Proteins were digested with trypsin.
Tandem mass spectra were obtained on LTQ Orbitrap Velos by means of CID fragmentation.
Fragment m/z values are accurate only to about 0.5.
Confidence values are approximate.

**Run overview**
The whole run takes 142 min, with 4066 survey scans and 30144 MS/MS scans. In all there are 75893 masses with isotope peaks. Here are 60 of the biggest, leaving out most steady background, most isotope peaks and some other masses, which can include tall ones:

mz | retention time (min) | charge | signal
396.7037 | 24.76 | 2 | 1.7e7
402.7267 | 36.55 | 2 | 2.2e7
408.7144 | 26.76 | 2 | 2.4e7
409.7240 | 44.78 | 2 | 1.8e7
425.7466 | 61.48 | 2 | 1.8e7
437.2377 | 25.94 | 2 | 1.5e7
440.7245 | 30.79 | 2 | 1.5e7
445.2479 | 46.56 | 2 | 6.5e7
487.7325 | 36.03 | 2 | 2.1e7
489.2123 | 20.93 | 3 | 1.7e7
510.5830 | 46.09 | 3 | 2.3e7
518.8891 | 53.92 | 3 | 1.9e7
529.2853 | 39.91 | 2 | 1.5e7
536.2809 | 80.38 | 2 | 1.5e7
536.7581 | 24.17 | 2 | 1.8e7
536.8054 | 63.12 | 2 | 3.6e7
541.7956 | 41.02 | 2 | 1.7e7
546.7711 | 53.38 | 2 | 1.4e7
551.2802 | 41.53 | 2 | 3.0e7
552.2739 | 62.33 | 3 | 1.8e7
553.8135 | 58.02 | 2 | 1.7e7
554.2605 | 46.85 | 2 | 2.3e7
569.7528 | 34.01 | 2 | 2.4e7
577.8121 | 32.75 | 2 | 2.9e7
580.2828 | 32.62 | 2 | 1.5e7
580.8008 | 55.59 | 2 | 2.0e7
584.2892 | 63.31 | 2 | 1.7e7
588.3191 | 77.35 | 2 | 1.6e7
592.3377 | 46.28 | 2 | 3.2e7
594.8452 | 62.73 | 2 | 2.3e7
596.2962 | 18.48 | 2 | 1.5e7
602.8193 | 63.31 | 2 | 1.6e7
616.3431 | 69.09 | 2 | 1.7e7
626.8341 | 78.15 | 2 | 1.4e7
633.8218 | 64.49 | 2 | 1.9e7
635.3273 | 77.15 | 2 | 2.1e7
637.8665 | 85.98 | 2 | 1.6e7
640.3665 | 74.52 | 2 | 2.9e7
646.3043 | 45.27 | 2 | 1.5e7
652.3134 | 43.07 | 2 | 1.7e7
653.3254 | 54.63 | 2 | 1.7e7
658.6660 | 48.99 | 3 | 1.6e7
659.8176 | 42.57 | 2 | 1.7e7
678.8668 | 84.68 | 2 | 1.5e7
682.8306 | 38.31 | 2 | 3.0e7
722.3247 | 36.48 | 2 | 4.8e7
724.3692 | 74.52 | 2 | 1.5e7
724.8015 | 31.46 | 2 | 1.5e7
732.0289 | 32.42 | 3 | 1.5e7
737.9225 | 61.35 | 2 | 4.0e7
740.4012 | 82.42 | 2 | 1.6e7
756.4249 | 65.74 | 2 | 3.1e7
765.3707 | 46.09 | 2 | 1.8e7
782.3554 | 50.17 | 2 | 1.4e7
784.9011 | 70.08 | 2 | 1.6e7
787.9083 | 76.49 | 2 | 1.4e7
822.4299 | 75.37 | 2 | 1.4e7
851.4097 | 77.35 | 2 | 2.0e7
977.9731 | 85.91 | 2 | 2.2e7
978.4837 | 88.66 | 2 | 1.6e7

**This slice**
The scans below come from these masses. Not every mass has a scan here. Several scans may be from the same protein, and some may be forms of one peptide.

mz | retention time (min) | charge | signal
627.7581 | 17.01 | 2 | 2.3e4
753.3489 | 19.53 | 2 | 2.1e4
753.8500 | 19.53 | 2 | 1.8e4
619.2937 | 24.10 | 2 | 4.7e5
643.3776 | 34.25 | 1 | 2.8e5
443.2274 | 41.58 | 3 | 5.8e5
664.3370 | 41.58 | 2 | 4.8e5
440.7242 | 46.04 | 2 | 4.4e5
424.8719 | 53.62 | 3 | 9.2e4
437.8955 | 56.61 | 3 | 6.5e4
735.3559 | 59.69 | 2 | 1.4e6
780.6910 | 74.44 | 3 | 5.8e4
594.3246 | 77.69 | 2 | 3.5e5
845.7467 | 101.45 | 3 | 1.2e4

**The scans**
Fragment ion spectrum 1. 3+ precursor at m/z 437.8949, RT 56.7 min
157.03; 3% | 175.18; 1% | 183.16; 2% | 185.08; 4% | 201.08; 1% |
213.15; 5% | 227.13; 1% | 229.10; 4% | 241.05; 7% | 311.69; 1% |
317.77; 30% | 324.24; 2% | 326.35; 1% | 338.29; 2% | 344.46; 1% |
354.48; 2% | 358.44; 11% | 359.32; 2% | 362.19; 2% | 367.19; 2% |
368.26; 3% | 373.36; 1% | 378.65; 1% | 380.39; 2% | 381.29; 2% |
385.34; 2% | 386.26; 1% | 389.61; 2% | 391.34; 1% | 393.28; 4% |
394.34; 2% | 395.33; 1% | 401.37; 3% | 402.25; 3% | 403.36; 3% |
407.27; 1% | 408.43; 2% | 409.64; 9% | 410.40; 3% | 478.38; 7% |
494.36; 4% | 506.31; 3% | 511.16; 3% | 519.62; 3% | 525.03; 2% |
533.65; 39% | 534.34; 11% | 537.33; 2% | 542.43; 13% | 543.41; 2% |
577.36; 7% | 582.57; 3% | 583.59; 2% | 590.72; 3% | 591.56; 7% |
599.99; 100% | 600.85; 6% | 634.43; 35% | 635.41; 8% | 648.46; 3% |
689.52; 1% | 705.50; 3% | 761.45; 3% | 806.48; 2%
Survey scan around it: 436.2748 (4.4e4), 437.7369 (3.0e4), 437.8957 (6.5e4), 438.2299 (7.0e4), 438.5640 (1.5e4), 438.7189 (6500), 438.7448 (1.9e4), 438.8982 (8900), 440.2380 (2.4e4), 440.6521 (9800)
Putative IDs: {"IDQHIQALMDK": 0.99}
Interpreted peaks:
| m/z | ion |
|---|---|
| 229.10 | b2 |
| 368.26 | b6++ |
| 393.28 | y3 |
| 409.64 | y7++ |
| 478.38 | y8++ |
| 494.36 | b4 |
| 506.31 | y4 |
| 542.43 | y9++ |
| 577.36 | y5 |
| 599.99 | y10++ |
| 705.50 | y6 |

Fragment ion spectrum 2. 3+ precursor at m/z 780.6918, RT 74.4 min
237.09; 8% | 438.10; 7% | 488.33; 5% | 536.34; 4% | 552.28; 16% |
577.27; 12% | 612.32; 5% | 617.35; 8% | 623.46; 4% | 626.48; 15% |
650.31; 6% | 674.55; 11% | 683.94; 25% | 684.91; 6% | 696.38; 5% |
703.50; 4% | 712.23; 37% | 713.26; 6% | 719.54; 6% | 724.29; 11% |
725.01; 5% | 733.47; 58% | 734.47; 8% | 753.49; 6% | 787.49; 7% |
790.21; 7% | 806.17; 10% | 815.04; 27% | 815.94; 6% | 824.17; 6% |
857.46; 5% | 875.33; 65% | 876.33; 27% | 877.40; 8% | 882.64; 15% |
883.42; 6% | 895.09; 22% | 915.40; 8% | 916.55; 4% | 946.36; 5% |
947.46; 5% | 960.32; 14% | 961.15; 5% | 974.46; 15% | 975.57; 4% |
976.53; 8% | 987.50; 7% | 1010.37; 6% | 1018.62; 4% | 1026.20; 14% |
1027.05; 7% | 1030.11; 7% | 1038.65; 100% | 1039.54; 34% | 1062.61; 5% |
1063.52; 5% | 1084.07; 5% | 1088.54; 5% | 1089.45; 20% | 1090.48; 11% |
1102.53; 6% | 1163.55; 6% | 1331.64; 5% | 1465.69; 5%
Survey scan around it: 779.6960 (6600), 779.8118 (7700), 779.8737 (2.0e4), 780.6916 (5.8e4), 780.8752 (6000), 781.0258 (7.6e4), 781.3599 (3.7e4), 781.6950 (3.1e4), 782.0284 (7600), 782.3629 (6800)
Putative IDs: {"TYGVRPPSETYDVYC(cam)YVDR": 0.99}
Interpreted peaks:
| m/z | ion |
|---|---|
| 237.09 | a2 |
| 552.28 | y4 |
| 577.27 | b5 |
| 617.35 | b11-H2O++ |
| 626.48 | b11++ |
| 683.94 | b12++ |
| 712.23 | y5 |
| 713.26 | y5 isotope |
| 724.29 | b13-H2O++ |
| 733.47 | b13++ |
| 806.17 | b14-H2O++ or b14-NH3++ |
| 815.04 | b14++ |
| 875.33 | y6 |
| 876.33 | y6 isotope |
| 882.64 | y14++ |
| 895.09 | b15++ |
| 960.32 | y15++ |
| 974.46 | y7 |
| 975.57 | y7 isotope |
| 976.53 | b16++ |
| 987.50 | b9 |
| 1026.20 | b17++ |
| 1038.65 | y17++ |
| 1088.54 | b10 |
| 1089.45 | y8 |
| 1090.48 | y8 isotope |
| 1465.69 | b13 |

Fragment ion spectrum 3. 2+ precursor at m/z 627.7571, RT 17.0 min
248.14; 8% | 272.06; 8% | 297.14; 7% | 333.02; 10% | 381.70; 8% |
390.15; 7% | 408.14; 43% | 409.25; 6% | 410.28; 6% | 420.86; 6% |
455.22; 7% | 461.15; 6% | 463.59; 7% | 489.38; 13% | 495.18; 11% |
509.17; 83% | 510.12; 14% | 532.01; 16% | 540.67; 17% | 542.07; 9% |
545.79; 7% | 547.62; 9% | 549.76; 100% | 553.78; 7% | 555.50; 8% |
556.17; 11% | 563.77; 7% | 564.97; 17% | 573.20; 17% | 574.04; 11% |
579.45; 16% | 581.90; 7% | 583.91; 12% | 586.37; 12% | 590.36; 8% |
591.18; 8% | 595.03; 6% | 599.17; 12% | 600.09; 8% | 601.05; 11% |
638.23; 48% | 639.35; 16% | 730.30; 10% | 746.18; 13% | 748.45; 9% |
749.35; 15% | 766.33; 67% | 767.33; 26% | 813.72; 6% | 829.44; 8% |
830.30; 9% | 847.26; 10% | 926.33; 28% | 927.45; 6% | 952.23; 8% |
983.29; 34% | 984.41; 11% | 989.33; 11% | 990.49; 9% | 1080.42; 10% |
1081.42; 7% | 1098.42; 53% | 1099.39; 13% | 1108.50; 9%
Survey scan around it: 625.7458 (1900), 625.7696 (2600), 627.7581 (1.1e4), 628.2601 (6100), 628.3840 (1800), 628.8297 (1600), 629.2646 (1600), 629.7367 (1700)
Putative IDs: {"GVDGC(cam)QETC(cam)TK": 0.99}
Interpreted peaks:
| m/z | ion |
|---|---|
| 248.14 | y2 |
| 272.06 | b3 |
| 390.15 | y3-H2O |
| 408.14 | y3 |
| 409.25 | y3 isotope |
| 461.15 | a5 |
| 463.59 | y7++ |
| 509.17 | y4 |
| 510.12 | y4 isotope |
| 549.76 | y9++ |
| 590.36 | y10-H2O++ |
| 599.17 | b6-H2O or y10++ |
| 638.23 | y5 |
| 639.35 | y5 isotope |
| 746.18 | b7 |
| 766.33 | y6 |
| 767.33 | y6 isotope |
| 830.30 | b8-NH3 |
| 847.26 | b8 |
| 926.33 | y7 |
| 927.45 | y7 isotope |
| 983.29 | y8 |
| 984.41 | y8 isotope |
| 989.33 | b9-H2O |
| 1098.42 | y9 |
| 1099.39 | y9 isotope |
| 1108.50 | b10 |

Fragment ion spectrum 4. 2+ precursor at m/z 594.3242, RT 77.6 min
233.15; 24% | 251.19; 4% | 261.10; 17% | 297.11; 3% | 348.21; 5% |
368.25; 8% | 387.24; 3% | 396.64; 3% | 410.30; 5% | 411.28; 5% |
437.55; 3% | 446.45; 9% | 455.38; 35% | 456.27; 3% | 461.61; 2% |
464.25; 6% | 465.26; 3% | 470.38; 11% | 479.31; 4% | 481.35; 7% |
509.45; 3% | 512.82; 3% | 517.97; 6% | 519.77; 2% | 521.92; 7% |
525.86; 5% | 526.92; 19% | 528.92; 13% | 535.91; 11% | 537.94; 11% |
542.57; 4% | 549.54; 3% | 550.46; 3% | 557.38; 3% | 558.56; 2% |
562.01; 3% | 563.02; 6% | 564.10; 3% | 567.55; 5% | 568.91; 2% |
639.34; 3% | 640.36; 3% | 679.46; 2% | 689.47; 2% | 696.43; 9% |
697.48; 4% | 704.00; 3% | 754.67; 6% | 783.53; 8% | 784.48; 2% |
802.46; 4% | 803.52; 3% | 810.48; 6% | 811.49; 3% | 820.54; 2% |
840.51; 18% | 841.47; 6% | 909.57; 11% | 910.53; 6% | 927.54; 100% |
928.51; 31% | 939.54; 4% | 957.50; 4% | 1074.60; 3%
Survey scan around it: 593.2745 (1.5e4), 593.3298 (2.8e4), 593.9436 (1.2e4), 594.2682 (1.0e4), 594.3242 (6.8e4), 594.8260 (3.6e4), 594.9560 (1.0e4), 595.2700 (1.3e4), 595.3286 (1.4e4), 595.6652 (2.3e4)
Putative IDs: {"LFSGSNTLHLV": 0.99}
Interpreted peaks:
| m/z | ion |
|---|---|
| 233.15 | a2 |
| 261.10 | b2 |
| 348.21 | b3 |
| 368.25 | y3 |
| 387.24 | b4-H2O |
| 455.38 | y9-H2O++ |
| 470.38 | b9-H2O++ |
| 481.35 | y4 |
| 526.92 | b10-H2O++ |
| 528.92 | y10-H2O++ |
| 535.91 | b10++ |
| 537.94 | y10++ |
| 696.43 | y6 |
| 697.48 | y6 isotope |
| 783.53 | y7 |
| 784.48 | y7 isotope |
| 802.46 | b8-H2O |
| 820.54 | b8 |
| 840.51 | y8 |
| 841.47 | y8 isotope |
| 909.57 | y9-H2O |
| 927.54 | y9 |
| 928.51 | y9 isotope |
| 939.54 | b9-H2O |
| 957.50 | b9 |
| 1074.60 | y10 |

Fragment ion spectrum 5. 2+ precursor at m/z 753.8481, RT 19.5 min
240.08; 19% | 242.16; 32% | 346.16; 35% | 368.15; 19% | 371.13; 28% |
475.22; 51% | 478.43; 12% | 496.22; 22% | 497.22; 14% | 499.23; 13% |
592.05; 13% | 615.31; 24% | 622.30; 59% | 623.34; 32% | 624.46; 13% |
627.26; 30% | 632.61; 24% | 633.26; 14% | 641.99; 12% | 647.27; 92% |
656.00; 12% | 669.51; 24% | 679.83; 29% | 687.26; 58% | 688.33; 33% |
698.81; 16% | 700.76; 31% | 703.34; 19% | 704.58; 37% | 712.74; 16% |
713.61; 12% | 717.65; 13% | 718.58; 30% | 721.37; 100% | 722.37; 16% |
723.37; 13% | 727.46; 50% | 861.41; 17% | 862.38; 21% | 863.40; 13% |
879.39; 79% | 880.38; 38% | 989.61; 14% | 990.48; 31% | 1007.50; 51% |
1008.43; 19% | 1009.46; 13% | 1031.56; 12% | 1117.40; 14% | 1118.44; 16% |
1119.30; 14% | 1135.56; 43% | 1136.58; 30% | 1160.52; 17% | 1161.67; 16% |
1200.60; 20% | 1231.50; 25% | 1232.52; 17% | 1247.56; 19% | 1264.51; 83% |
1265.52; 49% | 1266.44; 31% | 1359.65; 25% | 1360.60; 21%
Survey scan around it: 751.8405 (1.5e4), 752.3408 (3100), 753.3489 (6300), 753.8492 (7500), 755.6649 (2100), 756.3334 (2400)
Putative IDs: {"LQEQQQEM(ox)EAQK at M+1": 0.99}
Interpreted peaks:
| m/z | ion |
|---|---|
| 242.16 | b2 |
| 346.16 | y3 |
| 371.13 | b3 |
| 475.22 | y4 |
| 499.23 | b4 |
| 622.30 | y5 |
| 623.34 | y5 isotope |
| 627.26 | b5 |
| 633.26 | y10++ |
| 862.38 | y7-NH3 |
| 863.40 | y7-NH3 isotope |
| 879.39 | y7 |
| 880.38 | y7 isotope |
| 1007.50 | y8 |
| 1008.43 | y8 isotope |
| 1031.56 | b8 |
| 1118.44 | y9-NH3 |
| 1119.30 | y9-NH3 isotope |
| 1135.56 | y9 |
| 1136.58 | y9 isotope |
| 1160.52 | b9 |
| 1161.67 | b9 isotope |
| 1231.50 | b10 |
| 1232.52 | b10 isotope |
| 1264.51 | y10 |
| 1265.52 | y10 isotope |
| 1359.65 | b11 |
| 1360.60 | b11 isotope |

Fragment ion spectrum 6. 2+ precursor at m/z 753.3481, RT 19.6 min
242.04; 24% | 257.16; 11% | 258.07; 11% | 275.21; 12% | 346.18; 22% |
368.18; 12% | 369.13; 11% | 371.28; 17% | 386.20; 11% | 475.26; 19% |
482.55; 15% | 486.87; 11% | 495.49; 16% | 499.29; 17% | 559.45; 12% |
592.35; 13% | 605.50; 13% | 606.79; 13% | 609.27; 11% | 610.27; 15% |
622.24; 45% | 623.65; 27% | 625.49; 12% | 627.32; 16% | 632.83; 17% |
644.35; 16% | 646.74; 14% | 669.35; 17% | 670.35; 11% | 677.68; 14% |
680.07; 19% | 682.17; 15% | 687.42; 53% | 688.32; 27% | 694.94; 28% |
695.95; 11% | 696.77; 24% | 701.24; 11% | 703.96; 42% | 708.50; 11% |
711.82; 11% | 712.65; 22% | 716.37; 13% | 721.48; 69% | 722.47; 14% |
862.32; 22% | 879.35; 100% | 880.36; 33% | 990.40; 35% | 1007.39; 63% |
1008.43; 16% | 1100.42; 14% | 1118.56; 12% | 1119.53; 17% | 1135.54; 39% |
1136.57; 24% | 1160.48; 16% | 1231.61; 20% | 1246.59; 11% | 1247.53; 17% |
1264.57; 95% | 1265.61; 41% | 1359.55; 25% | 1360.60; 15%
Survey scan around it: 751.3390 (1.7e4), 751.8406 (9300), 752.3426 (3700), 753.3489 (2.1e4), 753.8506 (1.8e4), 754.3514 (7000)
Putative IDs: {"LQEQQQEM(ox)EAQK": 0.99}
Interpreted peaks:
| m/z | ion |
|---|---|
| 242.04 | b2 |
| 257.16 | y2-H2O |
| 258.07 | y2-NH3 |
| 275.21 | y2 |
| 346.18 | y3 |
| 371.28 | b3 |
| 475.26 | y4 |
| 499.29 | b4 |
| 609.27 | b5-H2O |
| 610.27 | b5-NH3 |
| 622.24 | y5 |
| 627.32 | b5 |
| 632.83 | y10++ |
| 696.77 | y11++ |
| 862.32 | y7-NH3 |
| 879.35 | y7 |
| 880.36 | y7 isotope |
| 990.40 | y8-NH3 |
| 1007.39 | y8 |
| 1008.43 | y8 isotope |
| 1135.54 | y9 |
| 1136.57 | y9 isotope |
| 1160.48 | b9 |
| 1231.61 | b10 |
| 1247.53 | y10-NH3 |
| 1264.57 | y10 |
| 1265.61 | y10 isotope |
| 1359.55 | b11 |
| 1360.60 | b11 isotope |

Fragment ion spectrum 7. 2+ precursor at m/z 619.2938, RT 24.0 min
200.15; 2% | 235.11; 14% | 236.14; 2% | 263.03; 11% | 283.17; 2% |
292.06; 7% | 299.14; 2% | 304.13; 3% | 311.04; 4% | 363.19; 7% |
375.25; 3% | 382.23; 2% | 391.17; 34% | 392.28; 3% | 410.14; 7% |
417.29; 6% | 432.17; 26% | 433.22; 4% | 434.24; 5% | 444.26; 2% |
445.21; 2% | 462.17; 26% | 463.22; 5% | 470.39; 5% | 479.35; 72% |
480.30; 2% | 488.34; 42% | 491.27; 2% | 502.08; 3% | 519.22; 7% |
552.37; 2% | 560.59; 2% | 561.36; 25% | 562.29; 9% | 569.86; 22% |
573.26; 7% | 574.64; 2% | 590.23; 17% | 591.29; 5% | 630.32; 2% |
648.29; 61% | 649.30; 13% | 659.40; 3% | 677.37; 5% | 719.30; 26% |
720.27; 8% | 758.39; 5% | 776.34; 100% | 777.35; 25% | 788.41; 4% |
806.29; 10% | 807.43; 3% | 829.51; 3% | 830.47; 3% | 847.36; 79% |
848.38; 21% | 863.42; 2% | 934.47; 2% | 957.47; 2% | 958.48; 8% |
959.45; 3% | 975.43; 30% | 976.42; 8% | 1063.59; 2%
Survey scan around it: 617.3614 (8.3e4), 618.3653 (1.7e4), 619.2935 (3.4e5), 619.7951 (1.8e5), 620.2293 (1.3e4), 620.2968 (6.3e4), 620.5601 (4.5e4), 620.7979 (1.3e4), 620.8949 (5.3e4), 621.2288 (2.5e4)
Putative IDs: {"VYQAGASEGAER": 0.99}
Interpreted peaks:
| m/z | ion |
|---|---|
| 235.11 | a2 |
| 263.03 | b2 |
| 304.13 | y2 |
| 363.19 | a3 |
| 375.25 | y3 |
| 391.17 | b3 |
| 392.28 | b3 isotope |
| 432.17 | y4 |
| 433.22 | y4 isotope |
| 434.24 | a4 |
| 444.26 | b4-H2O |
| 462.17 | b4 |
| 463.22 | b4 isotope |
| 479.35 | y10-H2O++ |
| 488.34 | y10++ |
| 491.27 | a5 |
| 519.22 | b5 |
| 561.36 | y5 |
| 562.29 | y5 isotope |
| 569.86 | y11++ |
| 573.26 | b6-NH3 |
| 590.23 | b6 |
| 591.29 | b6 isotope |
| 630.32 | y6-H2O |
| 648.29 | y6 |
| 649.30 | y6 isotope |
| 659.40 | b7-H2O |
| 677.37 | b7 |
| 719.30 | y7 |
| 720.27 | y7 isotope |
| 758.39 | y8-H2O |
| 776.34 | y8 |
| 777.35 | y8 isotope |
| 788.41 | b8-H2O |
| 806.29 | b8 |
| 807.43 | b8 isotope |
| 847.36 | y9 |
| 848.38 | y9 isotope |
| 863.42 | b9 |
| 934.47 | b10 |
| 957.47 | y10-H2O |
| 958.48 | y10-NH3 |
| 959.45 | y10-NH3 isotope |
| 975.43 | y10 |
| 976.42 | y10 isotope |
| 1063.59 | b11 |

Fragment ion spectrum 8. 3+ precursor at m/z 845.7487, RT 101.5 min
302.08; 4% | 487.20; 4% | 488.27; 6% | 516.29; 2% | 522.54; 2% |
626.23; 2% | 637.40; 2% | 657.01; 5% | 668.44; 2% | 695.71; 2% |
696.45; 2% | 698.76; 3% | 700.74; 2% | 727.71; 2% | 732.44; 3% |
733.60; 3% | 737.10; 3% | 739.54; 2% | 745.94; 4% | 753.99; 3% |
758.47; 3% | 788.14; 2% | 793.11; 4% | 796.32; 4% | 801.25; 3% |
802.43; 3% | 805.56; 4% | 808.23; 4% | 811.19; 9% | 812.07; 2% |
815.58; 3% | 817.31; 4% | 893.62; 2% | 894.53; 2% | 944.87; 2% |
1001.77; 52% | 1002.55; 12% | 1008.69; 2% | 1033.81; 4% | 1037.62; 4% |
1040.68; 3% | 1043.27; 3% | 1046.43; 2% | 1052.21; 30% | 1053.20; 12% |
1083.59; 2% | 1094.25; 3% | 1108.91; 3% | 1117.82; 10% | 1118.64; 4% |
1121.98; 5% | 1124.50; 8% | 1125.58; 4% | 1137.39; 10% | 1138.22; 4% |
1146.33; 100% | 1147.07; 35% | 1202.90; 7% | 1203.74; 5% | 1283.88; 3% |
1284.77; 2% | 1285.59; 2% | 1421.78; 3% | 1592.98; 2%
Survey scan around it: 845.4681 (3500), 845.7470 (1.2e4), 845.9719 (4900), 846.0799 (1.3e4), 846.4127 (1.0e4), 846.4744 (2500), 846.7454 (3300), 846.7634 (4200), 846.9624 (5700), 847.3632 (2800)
Putative IDs: {"MIGMTPTVIAVHYLDSTDQWEK": 0.99}
Interpreted peaks:
| m/z | ion |
|---|---|
| 302.08 | b3 |
| 516.29 | b5-H2O |
| 626.23 | b12++ |
| 732.44 | b7 |
| 1001.77 | y17++ |
| 1037.62 | b19++ |
| 1052.21 | y18++ |
| 1117.82 | y19++ |
| 1137.39 | y20-H2O++ or y20-NH3++ |
| 1146.33 | y20++ |
| 1202.90 | y21++ |
| 1421.78 | y11 |

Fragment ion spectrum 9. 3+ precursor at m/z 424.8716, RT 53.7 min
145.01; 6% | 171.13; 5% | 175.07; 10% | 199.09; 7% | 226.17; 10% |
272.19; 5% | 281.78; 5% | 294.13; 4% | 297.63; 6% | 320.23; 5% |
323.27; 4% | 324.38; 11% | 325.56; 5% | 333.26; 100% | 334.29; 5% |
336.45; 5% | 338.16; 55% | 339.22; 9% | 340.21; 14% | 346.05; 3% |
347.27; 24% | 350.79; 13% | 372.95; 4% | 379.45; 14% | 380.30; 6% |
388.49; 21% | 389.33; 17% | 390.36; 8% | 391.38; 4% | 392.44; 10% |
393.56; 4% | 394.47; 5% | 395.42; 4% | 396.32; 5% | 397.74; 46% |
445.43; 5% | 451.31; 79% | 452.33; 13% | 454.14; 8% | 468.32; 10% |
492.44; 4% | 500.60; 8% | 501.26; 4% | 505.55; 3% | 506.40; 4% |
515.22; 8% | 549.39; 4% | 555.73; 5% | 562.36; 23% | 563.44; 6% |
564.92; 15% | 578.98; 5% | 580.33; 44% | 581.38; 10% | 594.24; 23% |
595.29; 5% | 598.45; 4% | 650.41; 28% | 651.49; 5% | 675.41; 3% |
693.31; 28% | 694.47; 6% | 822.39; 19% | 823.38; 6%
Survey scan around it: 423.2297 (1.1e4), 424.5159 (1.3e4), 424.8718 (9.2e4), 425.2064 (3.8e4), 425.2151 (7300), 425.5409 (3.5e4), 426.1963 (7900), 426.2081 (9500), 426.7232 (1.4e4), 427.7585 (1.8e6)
Putative IDs: {"YMIGEVQYGGR": 0.98}
Interpreted peaks:
| m/z | ion |
|---|---|
| 175.07 | y1 |
| 297.63 | b5++ |
| 338.16 | b6-H2O++ |
| 340.21 | y6++ |
| 347.27 | b6++ |
| 580.33 | y5 |
| 581.38 | y5 isotope |
| 594.24 | b5 |
| 595.29 | b5 isotope |
| 693.31 | b6 |
| 694.47 | b6 isotope |

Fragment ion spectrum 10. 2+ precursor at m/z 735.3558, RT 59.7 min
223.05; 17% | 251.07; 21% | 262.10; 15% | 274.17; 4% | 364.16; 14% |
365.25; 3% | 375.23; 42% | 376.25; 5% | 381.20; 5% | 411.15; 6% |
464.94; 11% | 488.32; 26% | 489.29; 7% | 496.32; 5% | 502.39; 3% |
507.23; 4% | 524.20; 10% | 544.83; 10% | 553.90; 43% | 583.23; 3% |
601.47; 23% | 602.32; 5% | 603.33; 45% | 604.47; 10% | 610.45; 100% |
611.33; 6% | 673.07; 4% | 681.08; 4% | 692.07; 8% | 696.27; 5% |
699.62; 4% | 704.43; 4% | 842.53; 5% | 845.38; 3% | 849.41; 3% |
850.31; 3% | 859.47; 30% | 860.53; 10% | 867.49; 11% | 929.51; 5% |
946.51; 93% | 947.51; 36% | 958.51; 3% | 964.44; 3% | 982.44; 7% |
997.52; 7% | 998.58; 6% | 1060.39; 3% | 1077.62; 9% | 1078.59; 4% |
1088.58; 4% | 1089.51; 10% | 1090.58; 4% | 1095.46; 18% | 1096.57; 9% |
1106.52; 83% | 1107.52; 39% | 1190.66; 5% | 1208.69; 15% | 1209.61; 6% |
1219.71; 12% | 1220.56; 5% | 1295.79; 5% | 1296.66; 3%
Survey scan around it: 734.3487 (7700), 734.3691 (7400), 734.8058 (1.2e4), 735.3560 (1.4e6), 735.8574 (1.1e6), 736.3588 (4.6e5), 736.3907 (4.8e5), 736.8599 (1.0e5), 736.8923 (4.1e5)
Putative IDs: {"SYIC(cam)SQQDILSR": 0.99}
Interpreted peaks:
| m/z | ion |
|---|---|
| 223.05 | a2 |
| 251.07 | b2 |
| 262.10 | y2 |
| 364.16 | b3 |
| 365.25 | b3 isotope |
| 375.23 | y3 |
| 376.25 | y3 isotope |
| 464.94 | y8-H2O++ |
| 488.32 | y4 |
| 489.29 | y4 isotope |
| 496.32 | a4 |
| 507.23 | b4-NH3 |
| 524.20 | b4 |
| 544.83 | y9-H2O++ |
| 553.90 | y9++ |
| 583.23 | a5 |
| 601.47 | y10-H2O++ |
| 603.33 | y5 |
| 604.47 | y5 isotope |
| 610.45 | y10++ |
| 692.07 | y11++ |
| 842.53 | y7-NH3 |
| 849.41 | b7-H2O |
| 859.47 | y7 |
| 860.53 | y7 isotope |
| 867.49 | b7 |
| 929.51 | y8-NH3 |
| 946.51 | y8 |
| 947.51 | y8 isotope |
| 964.44 | b8-H2O |
| 982.44 | b8 |
| 1088.58 | y9-H2O |
| 1089.51 | y9-NH3 |
| 1090.58 | y9-NH3 isotope |
| 1095.46 | b9 |
| 1096.57 | b9 isotope |
| 1106.52 | y9 |
| 1107.52 | y9 isotope |
| 1190.66 | b10-H2O |
| 1208.69 | b10 |
| 1209.61 | b10 isotope |
| 1219.71 | y10 |
| 1220.56 | y10 isotope |

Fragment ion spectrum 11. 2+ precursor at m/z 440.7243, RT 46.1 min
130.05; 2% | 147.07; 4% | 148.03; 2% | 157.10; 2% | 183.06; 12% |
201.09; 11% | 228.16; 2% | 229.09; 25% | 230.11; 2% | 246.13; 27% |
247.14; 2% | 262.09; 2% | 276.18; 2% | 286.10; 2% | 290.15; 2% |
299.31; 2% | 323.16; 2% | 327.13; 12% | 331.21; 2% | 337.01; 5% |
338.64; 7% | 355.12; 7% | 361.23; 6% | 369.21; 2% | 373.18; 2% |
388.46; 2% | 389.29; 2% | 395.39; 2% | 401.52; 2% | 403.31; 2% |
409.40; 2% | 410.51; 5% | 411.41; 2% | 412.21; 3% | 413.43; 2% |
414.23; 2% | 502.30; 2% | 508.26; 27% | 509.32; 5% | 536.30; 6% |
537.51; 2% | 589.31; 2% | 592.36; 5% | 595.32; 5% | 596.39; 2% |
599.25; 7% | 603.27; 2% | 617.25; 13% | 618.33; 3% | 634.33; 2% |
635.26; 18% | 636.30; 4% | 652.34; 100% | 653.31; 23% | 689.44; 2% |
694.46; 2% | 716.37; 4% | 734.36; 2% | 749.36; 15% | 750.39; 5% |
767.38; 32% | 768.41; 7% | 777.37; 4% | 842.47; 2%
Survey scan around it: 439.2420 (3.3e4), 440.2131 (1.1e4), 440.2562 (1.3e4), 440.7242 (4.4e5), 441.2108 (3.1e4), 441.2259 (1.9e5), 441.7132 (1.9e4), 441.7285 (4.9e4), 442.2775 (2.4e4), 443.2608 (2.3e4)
Putative IDs: {"LDGSFDVK": 0.99}
Interpreted peaks:
| m/z | ion |
|---|---|
| 147.07 | y1 |
| 201.09 | a2 |
| 229.09 | b2 |
| 246.13 | y2 |
| 327.13 | y6++ |
| 355.12 | b4-H2O |
| 361.23 | y3 |
| 373.18 | b4 |
| 508.26 | y4 |
| 509.32 | y4 isotope |
| 595.32 | y5 |
| 596.39 | y5 isotope |
| 617.25 | b6-H2O |
| 618.33 | b6-H2O isotope |
| 634.33 | y6-H2O |
| 635.26 | b6 |
| 636.30 | b6 isotope |
| 652.34 | y6 |
| 653.31 | y6 isotope |
| 716.37 | b7-H2O |
| 734.36 | b7 |
| 749.36 | y7-H2O |
| 767.38 | y7 |
| 768.41 | y7 isotope |

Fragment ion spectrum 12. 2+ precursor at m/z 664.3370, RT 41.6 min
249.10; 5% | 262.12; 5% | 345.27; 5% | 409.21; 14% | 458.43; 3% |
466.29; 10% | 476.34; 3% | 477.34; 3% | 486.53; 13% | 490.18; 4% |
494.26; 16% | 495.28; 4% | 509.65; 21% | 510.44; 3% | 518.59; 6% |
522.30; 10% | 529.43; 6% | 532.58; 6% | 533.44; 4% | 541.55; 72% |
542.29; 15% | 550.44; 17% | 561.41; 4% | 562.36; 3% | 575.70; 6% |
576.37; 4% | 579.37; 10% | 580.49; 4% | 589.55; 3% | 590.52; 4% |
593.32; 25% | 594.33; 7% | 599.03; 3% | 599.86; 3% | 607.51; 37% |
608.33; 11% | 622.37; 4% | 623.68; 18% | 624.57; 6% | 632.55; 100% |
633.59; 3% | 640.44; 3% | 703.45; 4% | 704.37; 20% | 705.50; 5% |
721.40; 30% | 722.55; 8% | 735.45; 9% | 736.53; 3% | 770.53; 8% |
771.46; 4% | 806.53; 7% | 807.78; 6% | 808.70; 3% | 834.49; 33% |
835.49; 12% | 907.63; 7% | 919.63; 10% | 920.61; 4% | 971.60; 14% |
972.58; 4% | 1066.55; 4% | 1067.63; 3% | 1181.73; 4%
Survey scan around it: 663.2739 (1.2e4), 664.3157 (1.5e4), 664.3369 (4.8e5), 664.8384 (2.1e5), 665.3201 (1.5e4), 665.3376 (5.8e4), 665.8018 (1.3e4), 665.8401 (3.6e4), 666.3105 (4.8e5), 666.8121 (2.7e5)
Against scan 1, the neutral mass is about 16.00 Da heavier. Recurring here: scan 1's b4. Moved by the same mass, divided by the ion's charge: that scan's y3 to 409.21, y4 to 522.30, y5 to 593.32, y6 to 721.40, y8++ to 486.53.
Putative IDs: {"IDQHIQALM(ox)DK": 0.99}
Interpreted peaks:
| m/z | ion |
|---|---|
| 262.12 | y2 |
| 409.21 | y3 |
| 466.29 | a4 |
| 476.34 | b4-H2O |
| 486.53 | y8++ |
| 494.26 | b4 |
| 495.28 | b4 isotope |
| 522.30 | y4 |
| 541.55 | y9-H2O++ |
| 550.44 | y9++ |
| 576.37 | y5-NH3 |
| 579.37 | a5 |
| 593.32 | y5 |
| 594.33 | y5 isotope |
| 607.51 | b5 |
| 608.33 | b5 isotope |
| 703.45 | y6-H2O |
| 704.37 | y6-NH3 |
| 705.50 | y6-NH3 isotope |
| 721.40 | y6 |
| 722.55 | y6 isotope |
| 735.45 | b6 |
| 736.53 | b6 isotope |
| 806.53 | b7 |
| 834.49 | y7 |
| 835.49 | y7 isotope |
| 919.63 | b8 |
| 920.61 | b8 isotope |
| 971.60 | y8 |
| 972.58 | y8 isotope |
| 1066.55 | b9 |
| 1067.63 | b9 isotope |
| 1181.73 | b10 |

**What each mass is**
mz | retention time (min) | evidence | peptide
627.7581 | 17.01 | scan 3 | GVDGC(cam)QETC(cam)TK
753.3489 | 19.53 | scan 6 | LQEQQQEM(ox)EAQK
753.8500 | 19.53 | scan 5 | LQEQQQEM(ox)EAQK at M+1
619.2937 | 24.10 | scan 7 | VYQAGASEGAER
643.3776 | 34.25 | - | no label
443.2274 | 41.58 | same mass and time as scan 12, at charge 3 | IDQHIQALM(ox)DK
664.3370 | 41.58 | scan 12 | IDQHIQALM(ox)DK
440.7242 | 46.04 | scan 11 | LDGSFDVK
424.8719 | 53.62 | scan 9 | YMIGEVQYGGR
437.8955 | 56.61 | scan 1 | IDQHIQALMDK
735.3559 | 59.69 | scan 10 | SYIC(cam)SQQDILSR
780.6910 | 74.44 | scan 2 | TYGVRPPSETYDVYC(cam)YVDR
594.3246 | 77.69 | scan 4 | LFSGSNTLHLV
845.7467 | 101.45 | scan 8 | MIGMTPTVIAVHYLDSTDQWEK